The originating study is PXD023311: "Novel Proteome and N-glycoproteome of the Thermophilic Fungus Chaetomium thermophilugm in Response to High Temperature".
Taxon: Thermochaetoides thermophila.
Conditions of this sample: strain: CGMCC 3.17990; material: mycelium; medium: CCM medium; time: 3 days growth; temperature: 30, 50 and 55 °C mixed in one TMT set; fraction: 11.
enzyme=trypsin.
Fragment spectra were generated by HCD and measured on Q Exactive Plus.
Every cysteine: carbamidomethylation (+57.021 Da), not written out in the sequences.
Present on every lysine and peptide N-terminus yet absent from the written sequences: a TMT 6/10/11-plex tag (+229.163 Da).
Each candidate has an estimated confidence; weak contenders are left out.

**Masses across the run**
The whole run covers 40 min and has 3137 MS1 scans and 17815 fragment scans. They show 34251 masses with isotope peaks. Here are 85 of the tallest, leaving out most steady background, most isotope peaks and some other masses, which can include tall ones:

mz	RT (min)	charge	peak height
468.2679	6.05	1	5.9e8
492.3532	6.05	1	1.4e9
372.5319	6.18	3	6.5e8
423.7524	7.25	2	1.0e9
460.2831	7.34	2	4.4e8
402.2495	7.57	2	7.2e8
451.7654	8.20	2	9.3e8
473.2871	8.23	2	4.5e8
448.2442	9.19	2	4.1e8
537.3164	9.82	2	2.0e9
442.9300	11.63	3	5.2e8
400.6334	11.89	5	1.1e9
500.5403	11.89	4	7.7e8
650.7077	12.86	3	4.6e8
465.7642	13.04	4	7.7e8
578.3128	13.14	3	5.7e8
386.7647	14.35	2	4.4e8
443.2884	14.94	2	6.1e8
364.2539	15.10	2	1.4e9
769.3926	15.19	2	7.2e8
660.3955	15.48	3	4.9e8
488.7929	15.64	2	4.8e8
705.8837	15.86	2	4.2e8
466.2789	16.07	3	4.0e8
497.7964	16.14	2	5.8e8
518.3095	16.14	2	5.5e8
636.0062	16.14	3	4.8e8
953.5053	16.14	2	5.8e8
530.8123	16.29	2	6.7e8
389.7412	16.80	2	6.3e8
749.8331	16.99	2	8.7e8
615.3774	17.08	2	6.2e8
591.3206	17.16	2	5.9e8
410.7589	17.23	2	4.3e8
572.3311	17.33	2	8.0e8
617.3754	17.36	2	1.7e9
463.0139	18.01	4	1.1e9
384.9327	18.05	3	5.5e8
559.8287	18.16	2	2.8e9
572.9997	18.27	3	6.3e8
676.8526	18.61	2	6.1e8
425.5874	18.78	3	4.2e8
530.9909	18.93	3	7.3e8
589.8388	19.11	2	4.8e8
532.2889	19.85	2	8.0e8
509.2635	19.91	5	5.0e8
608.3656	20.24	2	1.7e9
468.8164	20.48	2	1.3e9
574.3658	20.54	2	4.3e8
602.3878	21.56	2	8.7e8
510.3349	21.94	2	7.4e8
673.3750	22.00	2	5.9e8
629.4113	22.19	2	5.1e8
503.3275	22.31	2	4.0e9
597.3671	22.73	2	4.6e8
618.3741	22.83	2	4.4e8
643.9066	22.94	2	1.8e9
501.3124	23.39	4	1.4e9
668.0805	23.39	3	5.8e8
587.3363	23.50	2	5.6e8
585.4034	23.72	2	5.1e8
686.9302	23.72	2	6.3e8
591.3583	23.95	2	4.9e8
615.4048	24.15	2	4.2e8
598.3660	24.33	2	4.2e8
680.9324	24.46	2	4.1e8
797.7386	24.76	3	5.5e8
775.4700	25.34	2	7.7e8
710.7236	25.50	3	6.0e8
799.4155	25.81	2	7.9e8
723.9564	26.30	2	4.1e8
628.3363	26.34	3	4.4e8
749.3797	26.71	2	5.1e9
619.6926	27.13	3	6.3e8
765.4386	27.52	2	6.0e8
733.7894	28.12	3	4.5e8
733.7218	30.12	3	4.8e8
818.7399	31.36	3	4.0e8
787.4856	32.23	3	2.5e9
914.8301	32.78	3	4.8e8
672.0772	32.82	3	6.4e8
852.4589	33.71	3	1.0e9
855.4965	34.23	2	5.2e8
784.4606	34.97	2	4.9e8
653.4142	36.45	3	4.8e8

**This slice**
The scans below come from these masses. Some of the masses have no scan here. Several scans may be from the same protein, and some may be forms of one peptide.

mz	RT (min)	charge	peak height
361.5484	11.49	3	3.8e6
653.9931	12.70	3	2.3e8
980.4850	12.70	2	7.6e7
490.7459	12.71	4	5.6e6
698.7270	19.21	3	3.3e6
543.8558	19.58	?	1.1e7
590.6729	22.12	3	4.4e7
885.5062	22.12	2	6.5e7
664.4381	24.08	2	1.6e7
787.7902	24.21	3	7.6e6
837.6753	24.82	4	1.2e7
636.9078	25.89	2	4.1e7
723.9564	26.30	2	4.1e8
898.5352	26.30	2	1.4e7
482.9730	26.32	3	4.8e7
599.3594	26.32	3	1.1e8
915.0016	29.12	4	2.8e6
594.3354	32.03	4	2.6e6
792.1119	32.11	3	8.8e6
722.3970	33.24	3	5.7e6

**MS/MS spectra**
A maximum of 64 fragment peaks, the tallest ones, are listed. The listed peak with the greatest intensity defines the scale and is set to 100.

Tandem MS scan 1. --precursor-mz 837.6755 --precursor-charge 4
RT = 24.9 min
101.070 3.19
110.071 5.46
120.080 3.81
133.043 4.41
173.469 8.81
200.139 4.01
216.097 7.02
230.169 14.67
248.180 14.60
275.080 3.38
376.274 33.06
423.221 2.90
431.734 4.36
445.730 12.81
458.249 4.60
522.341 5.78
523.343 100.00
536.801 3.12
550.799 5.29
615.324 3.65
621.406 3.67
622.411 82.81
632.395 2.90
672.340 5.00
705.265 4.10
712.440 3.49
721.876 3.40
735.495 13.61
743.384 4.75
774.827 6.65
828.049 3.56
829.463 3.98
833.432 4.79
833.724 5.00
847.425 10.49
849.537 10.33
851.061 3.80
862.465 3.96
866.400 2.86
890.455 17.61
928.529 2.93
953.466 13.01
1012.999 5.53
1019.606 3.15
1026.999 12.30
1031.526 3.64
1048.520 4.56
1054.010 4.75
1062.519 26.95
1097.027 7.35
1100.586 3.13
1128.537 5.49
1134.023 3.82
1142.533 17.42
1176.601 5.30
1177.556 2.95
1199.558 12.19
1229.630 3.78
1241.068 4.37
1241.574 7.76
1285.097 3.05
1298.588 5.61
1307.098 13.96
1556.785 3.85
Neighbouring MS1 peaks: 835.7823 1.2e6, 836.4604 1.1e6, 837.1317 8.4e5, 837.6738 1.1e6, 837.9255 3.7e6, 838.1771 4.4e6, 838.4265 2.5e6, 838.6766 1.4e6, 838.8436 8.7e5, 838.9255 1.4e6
Top candidate: no peptide assigned

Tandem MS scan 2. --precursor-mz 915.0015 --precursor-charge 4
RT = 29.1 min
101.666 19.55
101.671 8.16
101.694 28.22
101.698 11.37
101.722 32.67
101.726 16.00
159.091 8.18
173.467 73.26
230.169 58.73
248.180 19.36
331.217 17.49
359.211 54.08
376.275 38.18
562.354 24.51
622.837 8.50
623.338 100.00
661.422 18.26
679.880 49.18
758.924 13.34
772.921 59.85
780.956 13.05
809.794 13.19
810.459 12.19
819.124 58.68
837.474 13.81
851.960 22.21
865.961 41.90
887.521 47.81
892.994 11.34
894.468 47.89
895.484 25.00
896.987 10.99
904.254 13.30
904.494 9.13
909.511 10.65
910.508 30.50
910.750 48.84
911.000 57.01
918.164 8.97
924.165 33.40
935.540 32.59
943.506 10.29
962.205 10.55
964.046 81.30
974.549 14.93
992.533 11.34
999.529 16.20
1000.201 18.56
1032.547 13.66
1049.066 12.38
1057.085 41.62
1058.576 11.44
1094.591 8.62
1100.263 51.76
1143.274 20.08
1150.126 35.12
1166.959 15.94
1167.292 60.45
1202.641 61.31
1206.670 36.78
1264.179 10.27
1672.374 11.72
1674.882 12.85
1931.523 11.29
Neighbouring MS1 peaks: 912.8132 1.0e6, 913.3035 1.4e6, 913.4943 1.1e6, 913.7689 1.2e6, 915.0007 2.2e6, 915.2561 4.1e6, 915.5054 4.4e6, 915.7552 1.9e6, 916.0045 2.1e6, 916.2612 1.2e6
Top candidate: EPTSEKDIWWGPVNKPMSPEVWK
Estimated probability: 99%
Source protein: Phosphoenolpyruvate carboxykinase (ATP) (CTHT_0044390, G0S935, Chaetomium thermophilum)
Peaks accounted for:
mz,ion
159.091,W immonium
230.169,whole tag
331.217,y3^2
359.211,b1
376.275,y1
562.354,y2
623.338,b7^2
661.422,y3
679.880,b8^2
772.921,b9^2
819.124,b15^3
837.474,y10^2
865.961,b10^2
887.521,y5
894.468,b11^2
910.508,parent-H2O^4
910.750,parent-NH3^4
911.000,parent-NH3^4 iso1
924.165,b18^3
935.540,y12^2
962.205,y18^3
964.046,y13^2
974.549,y6
992.533,b13^2
999.529,b20^3
1032.547,b21^3
1057.085,y14^2
1100.263,y22^3
1150.126,y15^2
1202.641,y8
1206.670,y16^2
1264.179,y17^2

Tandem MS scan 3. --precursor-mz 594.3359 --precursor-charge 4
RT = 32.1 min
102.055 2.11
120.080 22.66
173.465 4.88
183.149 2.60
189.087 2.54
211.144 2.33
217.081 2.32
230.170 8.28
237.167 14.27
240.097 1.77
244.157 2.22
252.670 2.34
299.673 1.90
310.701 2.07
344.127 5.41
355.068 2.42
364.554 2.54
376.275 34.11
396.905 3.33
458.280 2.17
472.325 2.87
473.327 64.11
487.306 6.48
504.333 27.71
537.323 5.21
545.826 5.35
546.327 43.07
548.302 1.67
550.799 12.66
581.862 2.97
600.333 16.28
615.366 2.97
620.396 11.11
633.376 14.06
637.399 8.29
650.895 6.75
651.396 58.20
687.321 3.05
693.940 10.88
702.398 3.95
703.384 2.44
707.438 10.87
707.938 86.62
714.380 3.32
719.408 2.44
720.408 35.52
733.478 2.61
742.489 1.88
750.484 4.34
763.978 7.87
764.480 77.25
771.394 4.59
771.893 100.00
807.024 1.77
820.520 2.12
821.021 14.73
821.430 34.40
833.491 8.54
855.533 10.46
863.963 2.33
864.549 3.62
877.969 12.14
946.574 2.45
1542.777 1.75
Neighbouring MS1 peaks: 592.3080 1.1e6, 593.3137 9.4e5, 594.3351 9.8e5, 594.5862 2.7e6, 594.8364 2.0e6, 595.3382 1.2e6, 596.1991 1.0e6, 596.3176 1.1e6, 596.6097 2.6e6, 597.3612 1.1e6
Top candidate: EYPRPIDVPMDVLFPK
Estimated probability: 99%
Source protein: Phosphoribosylformylglycinamidine synthase (CTHT_0031290, G0S4K1, Chaetomium thermophilum)
Peaks accounted for:
mz,ion
102.055,E immonium
120.080,F immonium
230.170,whole tag
237.167,y2^2
310.701,y3^2
344.127,internal PMD
376.275,y1
473.327,y2
550.799,b7^2
600.333,b8^2
620.396,y3
714.380,b10^2
733.478,y4
771.893,b11^2
821.430,b12^2
877.969,b13^2
1542.777,b11

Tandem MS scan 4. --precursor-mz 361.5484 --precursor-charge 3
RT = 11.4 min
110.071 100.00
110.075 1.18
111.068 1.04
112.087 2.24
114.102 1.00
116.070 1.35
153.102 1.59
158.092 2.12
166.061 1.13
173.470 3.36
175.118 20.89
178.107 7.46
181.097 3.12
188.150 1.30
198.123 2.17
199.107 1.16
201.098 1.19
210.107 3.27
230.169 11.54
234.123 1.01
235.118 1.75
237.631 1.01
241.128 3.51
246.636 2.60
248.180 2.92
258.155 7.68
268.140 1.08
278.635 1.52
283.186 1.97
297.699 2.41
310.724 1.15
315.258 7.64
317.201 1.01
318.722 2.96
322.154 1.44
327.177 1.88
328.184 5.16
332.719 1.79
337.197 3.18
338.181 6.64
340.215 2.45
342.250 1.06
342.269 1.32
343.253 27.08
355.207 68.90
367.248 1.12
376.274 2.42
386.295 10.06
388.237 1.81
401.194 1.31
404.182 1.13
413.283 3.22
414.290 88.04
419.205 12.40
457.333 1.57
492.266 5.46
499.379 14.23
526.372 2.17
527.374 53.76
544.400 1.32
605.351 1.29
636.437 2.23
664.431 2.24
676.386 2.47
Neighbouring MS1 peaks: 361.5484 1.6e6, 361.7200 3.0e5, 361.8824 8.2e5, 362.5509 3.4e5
Top candidate: LALHPM(ox)R
Estimated probability: 98%
Source protein: Phosphoenolpyruvate carboxykinase (ATP) (CTHT_0044390, G0S935, Chaetomium thermophilum)
Peaks accounted for:
mz,ion
110.071,H immonium
112.087,R-NH3 immonium
158.092,y1-NH3
175.118,y1
178.107,y3-CH4SO^2
210.107,y3^2
230.169,whole tag
235.118,internal HP
246.636,y4-CH4SO^2
258.155,y2-CH4SO
278.635,y4^2
315.258,a1
322.154,y2
332.719,b4^2
340.215,parent-CH4SO^3
343.253,b1
355.207,y3-CH4SO
386.295,a2
401.194,y3-H2O
414.290,b2
419.205,y3
492.266,y4-CH4SO
499.379,a3
527.374,b3
605.351,y5-CH4SO
636.437,a4
664.431,b4
676.386,y6-CH4SO

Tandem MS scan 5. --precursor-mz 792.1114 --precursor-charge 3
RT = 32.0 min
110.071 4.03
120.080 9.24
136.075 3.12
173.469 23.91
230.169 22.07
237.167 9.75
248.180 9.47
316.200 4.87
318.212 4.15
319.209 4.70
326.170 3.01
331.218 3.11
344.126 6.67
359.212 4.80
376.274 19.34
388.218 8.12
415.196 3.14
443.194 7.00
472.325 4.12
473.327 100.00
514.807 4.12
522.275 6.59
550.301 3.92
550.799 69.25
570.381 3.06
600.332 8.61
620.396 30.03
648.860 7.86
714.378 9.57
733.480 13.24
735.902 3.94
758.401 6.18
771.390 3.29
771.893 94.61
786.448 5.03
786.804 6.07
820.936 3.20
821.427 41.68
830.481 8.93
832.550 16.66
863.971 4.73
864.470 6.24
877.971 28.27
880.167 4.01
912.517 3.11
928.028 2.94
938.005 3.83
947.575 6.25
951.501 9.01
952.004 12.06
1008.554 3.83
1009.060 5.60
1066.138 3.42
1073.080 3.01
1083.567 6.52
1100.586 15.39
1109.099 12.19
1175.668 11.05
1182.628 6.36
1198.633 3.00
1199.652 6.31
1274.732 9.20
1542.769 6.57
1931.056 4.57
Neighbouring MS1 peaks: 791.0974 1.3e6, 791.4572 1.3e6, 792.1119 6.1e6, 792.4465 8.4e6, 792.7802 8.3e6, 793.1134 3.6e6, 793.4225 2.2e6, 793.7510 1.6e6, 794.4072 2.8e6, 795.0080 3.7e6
The same neutral mass as scan 3, in a different charge state and at about the same time. Shared peaks include scan 3's b11^2, b12^2, b13^2, y1, y2, y2^2, y3 and y4.
Top candidate: EYPRPIDVPMDVLFPK
Estimated probability: 99%
Source protein: Phosphoribosylformylglycinamidine synthase (CTHT_0031290, G0S4K1, Chaetomium thermophilum)
Peaks accounted for:
mz,ion
120.080,F immonium
136.075,Y immonium
230.169,whole tag
237.167,y2^2
326.170,internal PID
331.218,a1
344.126,internal PMD
359.212,b1
376.274,y1
388.218,b4^2
443.194,internal DVPM
473.327,y2
522.275,b2
550.799,b7^2
600.332,b8^2
620.396,y3
648.860,b9^2
714.378,b10^2
733.480,y4
758.401,b4-NH3
771.893,b11^2
821.427,b12^2
832.550,y5
877.971,b13^2
947.575,y6
951.501,b14^2
952.004,b14^2 iso1
1008.554,y15^2
1009.060,y15^2 iso1
1083.567,b7-NH3
1100.586,b7
1175.668,y8
1182.628,b8-NH3
1199.652,b8
1274.732,y9
1542.769,b11

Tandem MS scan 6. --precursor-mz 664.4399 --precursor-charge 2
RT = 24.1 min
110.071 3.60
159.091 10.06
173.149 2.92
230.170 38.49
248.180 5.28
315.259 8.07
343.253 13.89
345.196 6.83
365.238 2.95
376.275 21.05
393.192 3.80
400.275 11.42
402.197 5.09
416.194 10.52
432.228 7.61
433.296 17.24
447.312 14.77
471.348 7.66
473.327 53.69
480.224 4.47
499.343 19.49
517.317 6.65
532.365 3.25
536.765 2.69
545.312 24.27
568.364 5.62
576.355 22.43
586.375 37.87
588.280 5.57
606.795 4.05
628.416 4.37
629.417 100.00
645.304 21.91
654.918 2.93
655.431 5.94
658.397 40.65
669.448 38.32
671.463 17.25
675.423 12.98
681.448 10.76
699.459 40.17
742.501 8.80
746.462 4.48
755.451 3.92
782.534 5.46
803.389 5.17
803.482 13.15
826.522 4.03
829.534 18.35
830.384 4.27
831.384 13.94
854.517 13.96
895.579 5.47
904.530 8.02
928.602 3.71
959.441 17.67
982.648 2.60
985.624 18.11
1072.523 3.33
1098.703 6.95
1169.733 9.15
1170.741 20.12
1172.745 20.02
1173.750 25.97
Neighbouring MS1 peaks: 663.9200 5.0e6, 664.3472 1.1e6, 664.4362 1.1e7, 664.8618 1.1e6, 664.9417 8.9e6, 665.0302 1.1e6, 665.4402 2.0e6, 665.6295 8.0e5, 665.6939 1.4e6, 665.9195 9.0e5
Top candidate: LGVSIPVGK
Estimated probability: 99%
Source protein: Phosphoribosylformylglycinamidine synthase (CTHT_0031290, G0S4K1, Chaetomium thermophilum)
Peaks accounted for:
mz,ion
230.170,whole tag
315.259,a1
343.253,b1
376.275,y1
400.275,b2
433.296,y2
471.348,a3
499.343,b3
532.365,y3
568.364,b4-H2O
586.375,b4
629.417,y4
655.431,parent-H2O^2
671.463,a5
681.448,b5-H2O
699.459,b5
742.501,y5
829.534,y6
895.579,b7
928.602,y7
985.624,y8
Probably mixed in: DSLLPVPK (2+), giving b2 432.228, y2 473.327, b3 545.312, b4 658.397, y4 669.448, b5 755.451, y5 782.534, b6 854.517, y7 982.648

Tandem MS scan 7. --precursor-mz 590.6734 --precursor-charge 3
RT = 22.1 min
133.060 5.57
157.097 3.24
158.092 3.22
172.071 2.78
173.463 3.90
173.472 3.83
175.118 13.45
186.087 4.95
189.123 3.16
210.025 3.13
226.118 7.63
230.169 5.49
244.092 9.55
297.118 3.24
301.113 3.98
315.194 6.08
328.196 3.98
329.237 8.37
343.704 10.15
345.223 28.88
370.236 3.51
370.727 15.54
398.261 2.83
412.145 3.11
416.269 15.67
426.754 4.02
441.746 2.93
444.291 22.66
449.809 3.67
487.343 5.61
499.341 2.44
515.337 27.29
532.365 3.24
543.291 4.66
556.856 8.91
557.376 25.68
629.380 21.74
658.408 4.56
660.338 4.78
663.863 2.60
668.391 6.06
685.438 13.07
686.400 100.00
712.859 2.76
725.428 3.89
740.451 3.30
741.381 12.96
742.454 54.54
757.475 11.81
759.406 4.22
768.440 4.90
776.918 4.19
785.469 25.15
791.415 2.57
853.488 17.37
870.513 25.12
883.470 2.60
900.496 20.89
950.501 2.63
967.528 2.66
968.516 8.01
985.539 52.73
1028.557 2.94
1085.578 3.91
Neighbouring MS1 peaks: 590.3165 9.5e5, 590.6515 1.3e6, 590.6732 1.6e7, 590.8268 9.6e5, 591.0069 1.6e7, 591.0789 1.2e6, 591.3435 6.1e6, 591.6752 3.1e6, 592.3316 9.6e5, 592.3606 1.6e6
Top candidate: VSVNGVDQGQLVGIR
Estimated probability: 99%
Source protein: lytic cellulose monooxygenase (C4-dehydrogenating) (CTHT_0000930, G0RYX6, Chaetomium thermophilum)
Peaks accounted for:
mz,ion
157.097,internal GV
158.092,y1-NH3
172.071,internal NG
175.118,y1
186.087,internal QG
230.169,whole tag
244.092,internal DQ
301.113,internal DQG
328.196,y3-NH3
329.237,b1
345.223,y3
398.261,b2-H2O
416.269,b2
444.291,y4
487.343,a3
515.337,b3
557.376,y5
629.380,b4
658.408,a5
668.391,b5-H2O
685.438,y6
686.400,b5
725.428,y7-NH3
742.454,y7
757.475,a6
768.440,b6-NH3
785.469,b6
853.488,y8-NH3
870.513,y8
883.470,b7-NH3
900.496,b7
967.528,y9-H2O
968.516,y9-NH3
985.539,y9
1028.557,b8
1085.578,b9

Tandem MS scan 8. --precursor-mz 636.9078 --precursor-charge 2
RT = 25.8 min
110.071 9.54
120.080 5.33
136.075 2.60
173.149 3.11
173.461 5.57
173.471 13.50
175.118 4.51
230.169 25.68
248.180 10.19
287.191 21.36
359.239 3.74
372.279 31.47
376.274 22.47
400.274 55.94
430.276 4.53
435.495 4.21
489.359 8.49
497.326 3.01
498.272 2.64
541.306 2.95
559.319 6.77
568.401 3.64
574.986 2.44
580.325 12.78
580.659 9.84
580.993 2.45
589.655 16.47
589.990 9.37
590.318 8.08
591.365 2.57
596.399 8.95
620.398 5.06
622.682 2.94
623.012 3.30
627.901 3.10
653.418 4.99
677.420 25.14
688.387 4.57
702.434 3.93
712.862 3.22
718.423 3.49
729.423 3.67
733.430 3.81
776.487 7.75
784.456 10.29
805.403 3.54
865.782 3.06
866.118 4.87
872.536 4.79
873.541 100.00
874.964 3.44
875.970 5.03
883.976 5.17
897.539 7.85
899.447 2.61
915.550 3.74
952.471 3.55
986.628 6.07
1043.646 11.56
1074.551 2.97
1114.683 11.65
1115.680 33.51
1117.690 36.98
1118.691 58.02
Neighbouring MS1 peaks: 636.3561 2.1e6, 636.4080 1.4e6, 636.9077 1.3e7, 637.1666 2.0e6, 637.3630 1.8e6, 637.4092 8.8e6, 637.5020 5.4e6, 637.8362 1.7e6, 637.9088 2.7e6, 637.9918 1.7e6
Top candidate: GLPVGMLK
Estimated probability: 99%
Source protein: Ribosomal protein S8-like protein (CTHT_0055170, G0SBX8, Chaetomium thermophilum)
Peaks accounted for:
mz,ion
230.169,whole tag
287.191,b1
372.279,a2
376.274,y1
400.274,b2
489.359,y2
497.326,b3
498.272,internal PVGML
568.401,a4
596.399,b4
620.398,y3
627.901,parent-H2O^2
653.418,b5
677.420,y4
776.487,y5
784.456,b6
873.541,y6
897.539,b7
986.628,y7

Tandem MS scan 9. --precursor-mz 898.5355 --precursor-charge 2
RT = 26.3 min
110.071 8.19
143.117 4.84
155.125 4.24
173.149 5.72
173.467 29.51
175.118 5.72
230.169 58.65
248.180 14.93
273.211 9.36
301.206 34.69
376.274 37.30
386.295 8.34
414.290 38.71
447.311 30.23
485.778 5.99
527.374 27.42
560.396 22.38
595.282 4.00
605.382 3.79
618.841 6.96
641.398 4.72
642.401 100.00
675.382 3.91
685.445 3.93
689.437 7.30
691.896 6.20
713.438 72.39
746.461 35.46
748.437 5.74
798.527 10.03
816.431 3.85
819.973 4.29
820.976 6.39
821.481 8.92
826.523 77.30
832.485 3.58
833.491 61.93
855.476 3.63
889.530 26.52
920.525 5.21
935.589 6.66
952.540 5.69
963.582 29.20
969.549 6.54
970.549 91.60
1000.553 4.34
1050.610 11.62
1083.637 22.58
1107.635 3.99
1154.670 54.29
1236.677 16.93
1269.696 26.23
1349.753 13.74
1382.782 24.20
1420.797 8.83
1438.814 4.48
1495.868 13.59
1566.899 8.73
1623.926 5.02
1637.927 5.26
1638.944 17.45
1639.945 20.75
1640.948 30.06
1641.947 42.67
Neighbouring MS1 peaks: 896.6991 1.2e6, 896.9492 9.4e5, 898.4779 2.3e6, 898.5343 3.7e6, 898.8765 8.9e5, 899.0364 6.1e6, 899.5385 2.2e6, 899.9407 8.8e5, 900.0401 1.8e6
Top candidate: AILDAIHSGELAK
Estimated probability: 99%
Source protein: Phosphoenolpyruvate carboxykinase (ATP) (CTHT_0044390, G0S935, Chaetomium thermophilum)
Peaks accounted for:
mz,ion
110.071,H immonium
230.169,whole tag
273.211,a1
301.206,b1
376.274,y1
386.295,a2
414.290,b2
447.311,y2
485.778,y7^2
527.374,b3
560.396,y3
618.841,b10^2
642.401,b4
675.382,b11^2
685.445,a5
689.437,y4
691.896,y11^2
713.438,b5
746.461,y5
748.437,y12^2
798.527,a6
826.523,b6
833.491,y6
889.530,parent-H2O^2
935.589,a7
952.540,y7-H2O
963.582,b7
970.549,y7
1050.610,b8
1083.637,y8
1107.635,b9
1154.670,y9
1236.677,b10
1269.696,y10
1349.753,b11
1382.782,y11
1420.797,b12
1495.868,y12

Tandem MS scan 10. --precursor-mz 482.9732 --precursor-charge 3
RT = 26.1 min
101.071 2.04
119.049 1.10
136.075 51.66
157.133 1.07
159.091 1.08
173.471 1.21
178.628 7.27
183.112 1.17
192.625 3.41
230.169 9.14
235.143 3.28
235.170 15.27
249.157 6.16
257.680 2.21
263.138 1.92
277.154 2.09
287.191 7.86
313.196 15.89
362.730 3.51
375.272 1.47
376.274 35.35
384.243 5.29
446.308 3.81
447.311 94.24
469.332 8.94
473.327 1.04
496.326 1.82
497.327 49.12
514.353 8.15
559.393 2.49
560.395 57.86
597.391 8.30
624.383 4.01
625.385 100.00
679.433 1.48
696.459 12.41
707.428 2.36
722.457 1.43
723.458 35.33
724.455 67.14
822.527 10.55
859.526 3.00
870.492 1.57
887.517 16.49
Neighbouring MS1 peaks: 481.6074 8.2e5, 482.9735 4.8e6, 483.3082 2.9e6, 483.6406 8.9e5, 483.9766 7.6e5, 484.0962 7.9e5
Top candidate: GPIQVYLAK
Estimated probability: 99%
Source protein: lytic cellulose monooxygenase (C4-dehydrogenating) (CTHT_0000930, G0RYX6, Chaetomium thermophilum)
Peaks accounted for:
mz,ion
101.071,Q immonium
136.075,Y immonium
230.169,whole tag
235.143,internal VY-CO
249.157,internal YL-CO
263.138,internal VY
277.154,internal YL
287.191,b1
376.274,y1
384.243,b2
447.311,y2
469.332,a3
497.327,b3
560.395,y3
597.391,a4
625.385,b4
696.459,a5
707.428,b5-NH3
723.458,y4
724.455,b5
822.527,y5
859.526,a6
870.492,b6-NH3
887.517,b6

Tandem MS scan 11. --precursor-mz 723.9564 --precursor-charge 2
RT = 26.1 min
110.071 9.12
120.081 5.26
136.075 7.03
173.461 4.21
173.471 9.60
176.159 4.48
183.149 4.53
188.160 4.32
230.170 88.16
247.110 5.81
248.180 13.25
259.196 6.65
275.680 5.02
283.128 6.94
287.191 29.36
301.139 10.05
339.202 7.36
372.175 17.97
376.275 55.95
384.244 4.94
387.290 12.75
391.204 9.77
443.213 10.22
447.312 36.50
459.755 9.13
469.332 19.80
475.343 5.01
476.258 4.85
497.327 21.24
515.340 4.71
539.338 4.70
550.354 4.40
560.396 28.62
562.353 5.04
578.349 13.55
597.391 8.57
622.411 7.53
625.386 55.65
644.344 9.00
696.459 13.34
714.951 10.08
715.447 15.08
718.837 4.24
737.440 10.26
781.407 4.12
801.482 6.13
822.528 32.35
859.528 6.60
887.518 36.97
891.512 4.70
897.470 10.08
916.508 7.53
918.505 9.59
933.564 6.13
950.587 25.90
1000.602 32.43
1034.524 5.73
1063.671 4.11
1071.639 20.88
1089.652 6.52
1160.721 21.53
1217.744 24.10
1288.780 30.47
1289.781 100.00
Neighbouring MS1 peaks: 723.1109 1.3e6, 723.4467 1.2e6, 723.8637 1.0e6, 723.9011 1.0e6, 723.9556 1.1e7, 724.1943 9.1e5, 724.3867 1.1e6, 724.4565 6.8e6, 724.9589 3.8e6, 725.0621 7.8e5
Same neutral mass as scan 10, in a different charge state and at about the same time. The peaks in common include that scan's b2, b3, b4, b6, y1, y2, y3 and y5.
Top candidate: GPIQVYLAK
Estimated probability: 99%
Source protein: lytic cellulose monooxygenase (C4-dehydrogenating) (CTHT_0000930, G0RYX6, Chaetomium thermophilum)
Peaks accounted for:
mz,ion
136.075,Y immonium
230.170,whole tag
259.196,a1
287.191,b1
339.202,internal PIQ
376.275,y1
384.244,b2
447.312,y2
469.332,a3
497.327,b3
560.396,y3
597.391,a4
625.386,b4
714.951,parent-H2O^2
715.447,parent-NH3^2
822.528,y5
859.528,a6
887.518,b6
933.564,y6-NH3
950.587,y6
1000.602,b7
1063.671,y7
1071.639,b8
1160.721,y8

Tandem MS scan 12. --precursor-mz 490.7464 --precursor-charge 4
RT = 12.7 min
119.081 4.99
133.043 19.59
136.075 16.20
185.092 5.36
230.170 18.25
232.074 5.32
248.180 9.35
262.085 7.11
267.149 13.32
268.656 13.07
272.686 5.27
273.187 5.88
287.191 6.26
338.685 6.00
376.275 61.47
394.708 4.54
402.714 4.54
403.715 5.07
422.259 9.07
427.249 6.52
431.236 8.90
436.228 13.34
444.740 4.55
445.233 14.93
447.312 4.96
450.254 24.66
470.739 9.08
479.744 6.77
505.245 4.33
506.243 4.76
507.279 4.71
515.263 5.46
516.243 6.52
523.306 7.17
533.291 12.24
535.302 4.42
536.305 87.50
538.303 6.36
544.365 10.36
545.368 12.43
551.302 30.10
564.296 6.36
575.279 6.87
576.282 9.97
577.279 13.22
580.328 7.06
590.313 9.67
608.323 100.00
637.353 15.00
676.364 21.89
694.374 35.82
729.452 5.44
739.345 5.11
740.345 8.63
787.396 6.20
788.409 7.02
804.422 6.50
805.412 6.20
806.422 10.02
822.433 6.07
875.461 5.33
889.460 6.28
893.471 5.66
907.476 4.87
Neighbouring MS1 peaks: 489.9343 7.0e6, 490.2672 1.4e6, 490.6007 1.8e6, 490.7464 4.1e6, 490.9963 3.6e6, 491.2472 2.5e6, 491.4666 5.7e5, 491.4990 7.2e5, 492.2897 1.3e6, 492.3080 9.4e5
Top candidate: GYTGPTTCAQGTCK
Estimated probability: 99%
Source protein: lytic cellulose monooxygenase (C4-dehydrogenating) (CTHT_0000930, G0RYX6, Chaetomium thermophilum)
Peaks accounted for:
mz,ion
133.043,C(cam) immonium
136.075,Y immonium
230.170,whole tag
232.074,internal CA
262.085,internal TC
268.656,y2^2
287.191,b1
338.685,y4-H2O^2
376.275,y1
402.714,y5-H2O^2
422.259,a2
450.254,b2
523.306,a3
533.291,b3-H2O
536.305,y2
551.302,b3
580.328,a4
590.313,b4-H2O
608.323,b4
637.353,y3
676.364,y4-H2O
694.374,y4
788.409,b6-H2O
804.422,y5-H2O
805.412,y5-NH3
806.422,b6
822.433,y5
875.461,y6-H2O
889.460,b7-H2O
893.471,y6
907.476,b7

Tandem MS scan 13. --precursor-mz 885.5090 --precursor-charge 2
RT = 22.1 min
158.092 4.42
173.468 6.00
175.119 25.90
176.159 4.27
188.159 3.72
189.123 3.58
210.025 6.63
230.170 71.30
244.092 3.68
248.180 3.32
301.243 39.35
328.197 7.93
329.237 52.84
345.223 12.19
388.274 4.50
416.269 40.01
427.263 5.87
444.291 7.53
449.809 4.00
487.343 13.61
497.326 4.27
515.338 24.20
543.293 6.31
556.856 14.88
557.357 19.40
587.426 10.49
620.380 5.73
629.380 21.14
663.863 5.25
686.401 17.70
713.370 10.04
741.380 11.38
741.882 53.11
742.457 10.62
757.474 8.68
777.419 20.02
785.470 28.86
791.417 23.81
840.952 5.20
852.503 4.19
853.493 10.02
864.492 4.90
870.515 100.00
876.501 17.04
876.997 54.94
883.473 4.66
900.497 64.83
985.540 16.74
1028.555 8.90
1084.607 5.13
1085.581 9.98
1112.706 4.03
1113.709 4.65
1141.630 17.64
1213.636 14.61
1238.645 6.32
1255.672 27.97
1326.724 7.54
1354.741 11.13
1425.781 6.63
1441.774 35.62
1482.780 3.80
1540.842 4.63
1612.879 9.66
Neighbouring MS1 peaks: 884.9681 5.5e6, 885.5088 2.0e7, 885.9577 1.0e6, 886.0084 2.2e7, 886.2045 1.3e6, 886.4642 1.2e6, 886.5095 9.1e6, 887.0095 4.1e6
Same neutral mass as scan 7, at another charge and at about the same time. Recurring here: that scan's b8, b9, y1, y3, y4, y7, y8 and y9.
Top candidate: VSVNGVDQGQLVGIR
Estimated probability: 99%
Source protein: lytic cellulose monooxygenase (C4-dehydrogenating) (CTHT_0000930, G0RYX6, Chaetomium thermophilum)
Peaks accounted for:
mz,ion
158.092,y1-NH3
175.119,y1
230.170,whole tag
244.092,internal DQ
301.243,a1
328.197,y3-NH3
329.237,b1
345.223,y3
388.274,a2
416.269,b2
427.263,y4-NH3
444.291,y4
487.343,a3
497.326,b3-H2O
515.338,b3
629.380,b4
686.401,b5
742.457,y7
757.474,a6
785.470,b6
853.493,y8-NH3
870.515,y8
876.501,parent-H2O^2
876.997,parent-NH3^2
883.473,b7-NH3
900.497,b7
985.540,y9
1028.555,b8
1084.607,y10
1085.581,b9
1141.630,y11
1213.636,b10
1238.645,y12-NH3
1255.672,y12
1326.724,b11
1354.741,y13
1425.781,b12
1441.774,y14

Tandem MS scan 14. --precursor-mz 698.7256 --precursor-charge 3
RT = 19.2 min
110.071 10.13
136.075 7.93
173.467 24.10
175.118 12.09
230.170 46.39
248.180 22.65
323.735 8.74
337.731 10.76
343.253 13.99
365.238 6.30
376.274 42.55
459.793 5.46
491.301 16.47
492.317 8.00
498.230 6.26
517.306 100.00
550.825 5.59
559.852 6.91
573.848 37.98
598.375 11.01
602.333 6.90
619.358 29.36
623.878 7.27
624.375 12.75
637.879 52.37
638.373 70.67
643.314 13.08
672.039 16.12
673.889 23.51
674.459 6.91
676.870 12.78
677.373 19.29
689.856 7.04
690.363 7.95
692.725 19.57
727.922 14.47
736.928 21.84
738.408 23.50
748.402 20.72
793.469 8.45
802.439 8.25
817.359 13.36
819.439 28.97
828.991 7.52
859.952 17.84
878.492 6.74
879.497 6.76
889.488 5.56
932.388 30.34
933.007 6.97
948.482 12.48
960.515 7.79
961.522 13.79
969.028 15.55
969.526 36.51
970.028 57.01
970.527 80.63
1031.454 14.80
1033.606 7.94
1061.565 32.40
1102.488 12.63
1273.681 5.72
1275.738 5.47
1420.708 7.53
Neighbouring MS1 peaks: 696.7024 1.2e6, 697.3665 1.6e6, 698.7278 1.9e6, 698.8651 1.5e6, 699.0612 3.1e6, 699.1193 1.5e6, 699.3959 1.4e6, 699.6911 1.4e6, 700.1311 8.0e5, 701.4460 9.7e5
Top candidate: SKPFDLEAEQDK
Estimated probability: 99%
Source protein: VHS domain-containing protein (CTHT_0044250, G0S921, Chaetomium thermophilum)
Peaks accounted for:
mz,ion
230.170,whole tag
337.731,b2^2
376.274,y1
459.793,b4^2
491.301,y2
517.306,b5^2
573.848,b6^2
602.333,y3-NH3
619.358,y3
638.373,b7^2
673.889,b8^2
674.459,b2
692.725,parent-H2O^3
738.408,b9^2
748.402,y4
802.439,b10^2
819.439,y5
859.952,b11^2
889.488,y11^2
948.482,y6
1033.606,b5
1061.565,y7
1275.738,b7
1420.708,y10

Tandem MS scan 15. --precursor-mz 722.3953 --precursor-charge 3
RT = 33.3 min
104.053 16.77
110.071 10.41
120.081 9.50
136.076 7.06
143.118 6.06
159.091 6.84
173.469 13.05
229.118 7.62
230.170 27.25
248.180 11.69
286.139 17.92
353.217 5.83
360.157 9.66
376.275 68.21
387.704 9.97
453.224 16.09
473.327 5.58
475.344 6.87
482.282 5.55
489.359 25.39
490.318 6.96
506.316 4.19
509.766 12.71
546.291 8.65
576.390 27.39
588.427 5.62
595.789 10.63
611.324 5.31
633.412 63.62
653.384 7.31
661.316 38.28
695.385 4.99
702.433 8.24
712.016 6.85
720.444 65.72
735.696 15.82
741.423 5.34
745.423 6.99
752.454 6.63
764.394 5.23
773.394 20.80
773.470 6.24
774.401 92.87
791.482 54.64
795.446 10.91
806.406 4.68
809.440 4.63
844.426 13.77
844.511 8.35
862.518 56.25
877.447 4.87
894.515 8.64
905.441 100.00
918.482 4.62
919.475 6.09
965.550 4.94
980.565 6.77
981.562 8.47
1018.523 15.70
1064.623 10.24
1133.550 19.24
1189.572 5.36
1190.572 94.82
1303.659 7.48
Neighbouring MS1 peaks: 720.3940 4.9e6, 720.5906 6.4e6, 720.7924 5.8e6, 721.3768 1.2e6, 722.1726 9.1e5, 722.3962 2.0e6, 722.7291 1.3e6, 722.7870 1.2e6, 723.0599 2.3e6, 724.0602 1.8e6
Top candidate: CGVDLMLDGIAASGSLK
Estimated probability: 99%
Source protein: Phosphoribosylformylglycinamidine synthase (CTHT_0031290, G0S4K1, Chaetomium thermophilum)
Peaks accounted for:
mz,ion
104.053,M immonium
229.118,internal DL
230.170,whole tag
286.139,internal LDG
360.157,internal DLM
376.275,y1
489.359,y2
546.291,b3
576.390,y3
633.412,y4
661.316,b4
702.433,y5-H2O
720.444,y5
773.470,y6-H2O
774.401,b5
791.482,y6
844.511,y7-H2O
862.518,y7
877.447,a6
905.441,b6
1018.523,b7
1133.550,b8
1190.572,b9
1303.659,b10

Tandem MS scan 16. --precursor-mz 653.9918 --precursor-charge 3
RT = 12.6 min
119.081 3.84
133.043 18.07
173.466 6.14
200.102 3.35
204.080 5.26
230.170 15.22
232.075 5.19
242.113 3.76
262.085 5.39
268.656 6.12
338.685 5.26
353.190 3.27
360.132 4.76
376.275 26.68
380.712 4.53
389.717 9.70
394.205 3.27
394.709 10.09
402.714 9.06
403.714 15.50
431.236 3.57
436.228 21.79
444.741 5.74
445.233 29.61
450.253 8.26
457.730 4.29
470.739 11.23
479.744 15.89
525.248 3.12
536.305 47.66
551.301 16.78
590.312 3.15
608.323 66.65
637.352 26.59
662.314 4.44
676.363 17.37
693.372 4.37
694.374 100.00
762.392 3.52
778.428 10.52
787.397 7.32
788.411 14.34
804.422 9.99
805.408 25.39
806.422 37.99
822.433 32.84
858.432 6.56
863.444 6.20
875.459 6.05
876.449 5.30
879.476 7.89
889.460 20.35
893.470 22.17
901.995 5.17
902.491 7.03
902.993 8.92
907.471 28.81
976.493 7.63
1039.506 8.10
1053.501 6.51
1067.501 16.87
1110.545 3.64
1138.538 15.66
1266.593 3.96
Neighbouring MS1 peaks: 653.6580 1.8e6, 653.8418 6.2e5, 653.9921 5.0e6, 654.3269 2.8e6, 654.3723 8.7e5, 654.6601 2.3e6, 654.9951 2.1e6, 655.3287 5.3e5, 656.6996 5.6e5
Same neutral mass as scan 12, in a different charge state and at about the same time. Shared peaks include scan 12's b7, y1, y2, y2^2, y3, y4, y5 and y6.
Top candidate: GYTGPTTCAQGTCK
Estimated probability: 99%
Source protein: lytic cellulose monooxygenase (C4-dehydrogenating) (CTHT_0000930, G0RYX6, Chaetomium thermophilum)
Peaks accounted for:
mz,ion
133.043,C(cam) immonium
200.102,internal AQ
204.080,internal CA-CO
230.170,whole tag
232.075,internal CA
262.085,internal TC
268.656,y2^2
338.685,y4-H2O^2
360.132,internal CAQ
376.275,y1
402.714,y5-H2O^2
450.253,b2
536.305,y2
551.301,b3
590.312,b4-H2O
608.323,b4
637.352,y3
676.363,y4-H2O
694.374,y4
778.428,a6
788.411,b6-H2O
804.422,y5-H2O
805.408,y5-NH3
806.422,b6
822.433,y5
875.459,y6-H2O
876.449,y6-NH3
879.476,a7
889.460,b7-H2O
893.470,y6
907.471,b7
1039.506,a8
1053.501,y7
1067.501,b8
1110.545,a9
1138.538,b9
1266.593,b10

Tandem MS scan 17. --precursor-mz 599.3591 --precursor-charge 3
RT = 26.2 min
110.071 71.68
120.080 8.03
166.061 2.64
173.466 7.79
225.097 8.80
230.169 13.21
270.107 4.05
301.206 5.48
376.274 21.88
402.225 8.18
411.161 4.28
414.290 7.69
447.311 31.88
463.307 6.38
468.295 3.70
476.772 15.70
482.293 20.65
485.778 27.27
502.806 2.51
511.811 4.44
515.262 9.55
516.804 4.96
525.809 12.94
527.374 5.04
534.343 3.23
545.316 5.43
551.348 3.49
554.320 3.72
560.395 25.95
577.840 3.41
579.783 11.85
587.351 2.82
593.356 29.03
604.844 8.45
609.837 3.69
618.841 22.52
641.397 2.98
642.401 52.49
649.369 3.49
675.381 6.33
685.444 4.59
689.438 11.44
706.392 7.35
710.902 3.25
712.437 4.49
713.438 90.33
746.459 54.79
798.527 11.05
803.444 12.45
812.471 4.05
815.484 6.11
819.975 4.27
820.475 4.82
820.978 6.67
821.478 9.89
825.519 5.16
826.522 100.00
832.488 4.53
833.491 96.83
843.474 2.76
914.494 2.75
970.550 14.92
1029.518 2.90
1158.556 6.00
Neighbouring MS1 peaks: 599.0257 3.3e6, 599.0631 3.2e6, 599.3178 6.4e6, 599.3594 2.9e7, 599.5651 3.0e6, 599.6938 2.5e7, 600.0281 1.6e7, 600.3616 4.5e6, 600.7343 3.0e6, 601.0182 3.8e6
The same neutral mass as scan 9, in a different charge state and at about the same time. Shared peaks include that scan's y1, y2, y3, y4, y5, y6, y7 and y7^2.
Top candidate: AILDAIHSGELAK
Estimated probability: 99%
Source protein: Phosphoenolpyruvate carboxykinase (ATP) (CTHT_0044390, G0S935, Chaetomium thermophilum)
Peaks accounted for:
mz,ion
110.071,H immonium
225.097,internal HS
230.169,whole tag
301.206,b1
376.274,y1
411.161,internal HSGE
414.290,b2
447.311,y2
476.772,y7-H2O^2
482.293,b7^2
485.778,y7^2
516.804,b8-H2O^2
525.809,b8^2
527.374,b3
545.316,b9-H2O^2
554.320,b9^2
560.395,y3
577.840,y9^2
593.356,parent-H2O^3
609.837,b10-H2O^2
618.841,b10^2
642.401,b4
675.381,b11^2
685.444,a5
689.438,y4
710.902,b12^2
713.438,b5
746.459,y5
798.527,a6
815.484,y6-H2O
826.522,b6
833.491,y6
970.550,y7

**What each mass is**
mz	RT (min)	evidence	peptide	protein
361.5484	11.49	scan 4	LALHPM(ox)R	Phosphoenolpyruvate carboxykinase (ATP) (G0S935)
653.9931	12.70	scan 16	GYTGPTTCAQGTCK	lytic cellulose monooxygenase (C4-dehydrogenating) (G0RYX6)
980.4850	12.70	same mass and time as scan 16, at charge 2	GYTGPTTCAQGTCK	lytic cellulose monooxygenase (C4-dehydrogenating) (G0RYX6)
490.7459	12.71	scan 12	GYTGPTTCAQGTCK	lytic cellulose monooxygenase (C4-dehydrogenating) (G0RYX6)
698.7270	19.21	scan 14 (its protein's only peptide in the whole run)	SKPFDLEAEQDK	VHS domain-containing protein (G0S921) (rests on one peptide)
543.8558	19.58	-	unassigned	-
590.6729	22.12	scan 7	VSVNGVDQGQLVGIR	lytic cellulose monooxygenase (C4-dehydrogenating) (G0RYX6)
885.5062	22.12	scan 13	VSVNGVDQGQLVGIR	lytic cellulose monooxygenase (C4-dehydrogenating) (G0RYX6)
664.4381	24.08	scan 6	LGVSIPVGK	Phosphoribosylformylglycinamidine synthase (G0S4K1)
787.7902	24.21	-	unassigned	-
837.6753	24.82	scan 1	unassigned	-
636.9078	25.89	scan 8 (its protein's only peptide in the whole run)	GLPVGMLK	Ribosomal protein S8-like protein (G0SBX8) (rests on one peptide)
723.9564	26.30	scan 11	GPIQVYLAK	lytic cellulose monooxygenase (C4-dehydrogenating) (G0RYX6)
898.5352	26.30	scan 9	AILDAIHSGELAK	Phosphoenolpyruvate carboxykinase (ATP) (G0S935)
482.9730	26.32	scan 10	GPIQVYLAK	lytic cellulose monooxygenase (C4-dehydrogenating) (G0RYX6)
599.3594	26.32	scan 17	AILDAIHSGELAK	Phosphoenolpyruvate carboxykinase (ATP) (G0S935)
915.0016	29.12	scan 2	EPTSEKDIWWGPVNKPMSPEVWK	Phosphoenolpyruvate carboxykinase (ATP) (G0S935)
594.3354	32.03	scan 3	EYPRPIDVPMDVLFPK	Phosphoribosylformylglycinamidine synthase (G0S4K1)
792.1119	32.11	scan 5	EYPRPIDVPMDVLFPK	Phosphoribosylformylglycinamidine synthase (G0S4K1)
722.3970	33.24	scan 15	CGVDLMLDGIAASGSLK	Phosphoribosylformylglycinamidine synthase (G0S4K1)

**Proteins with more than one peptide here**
- Scans 2, 4, 9 and 17: 3 peptides of Phosphoenolpyruvate carboxykinase (ATP) (CTHT_0044390, G0S935, Chaetomium thermophilum). These scans cover residues 128-150, 463-469 and 511-523 of its 594 residues.
- Scans 3, 5, 6 and 15: 3 peptides of Phosphoribosylformylglycinamidine synthase (CTHT_0031290, G0S4K1, Chaetomium thermophilum). These scans cover residues 608-623, 805-813 and 944-960 of its 1355 residues.
- Scans 7, 10, 11, 12, 13 and 16: 3 peptides of lytic cellulose monooxygenase (C4-dehydrogenating) (CTHT_0000930, G0RYX6, Chaetomium thermophilum). These scans cover residues 22-36, 101-109 and 285-298 of its 309 residues.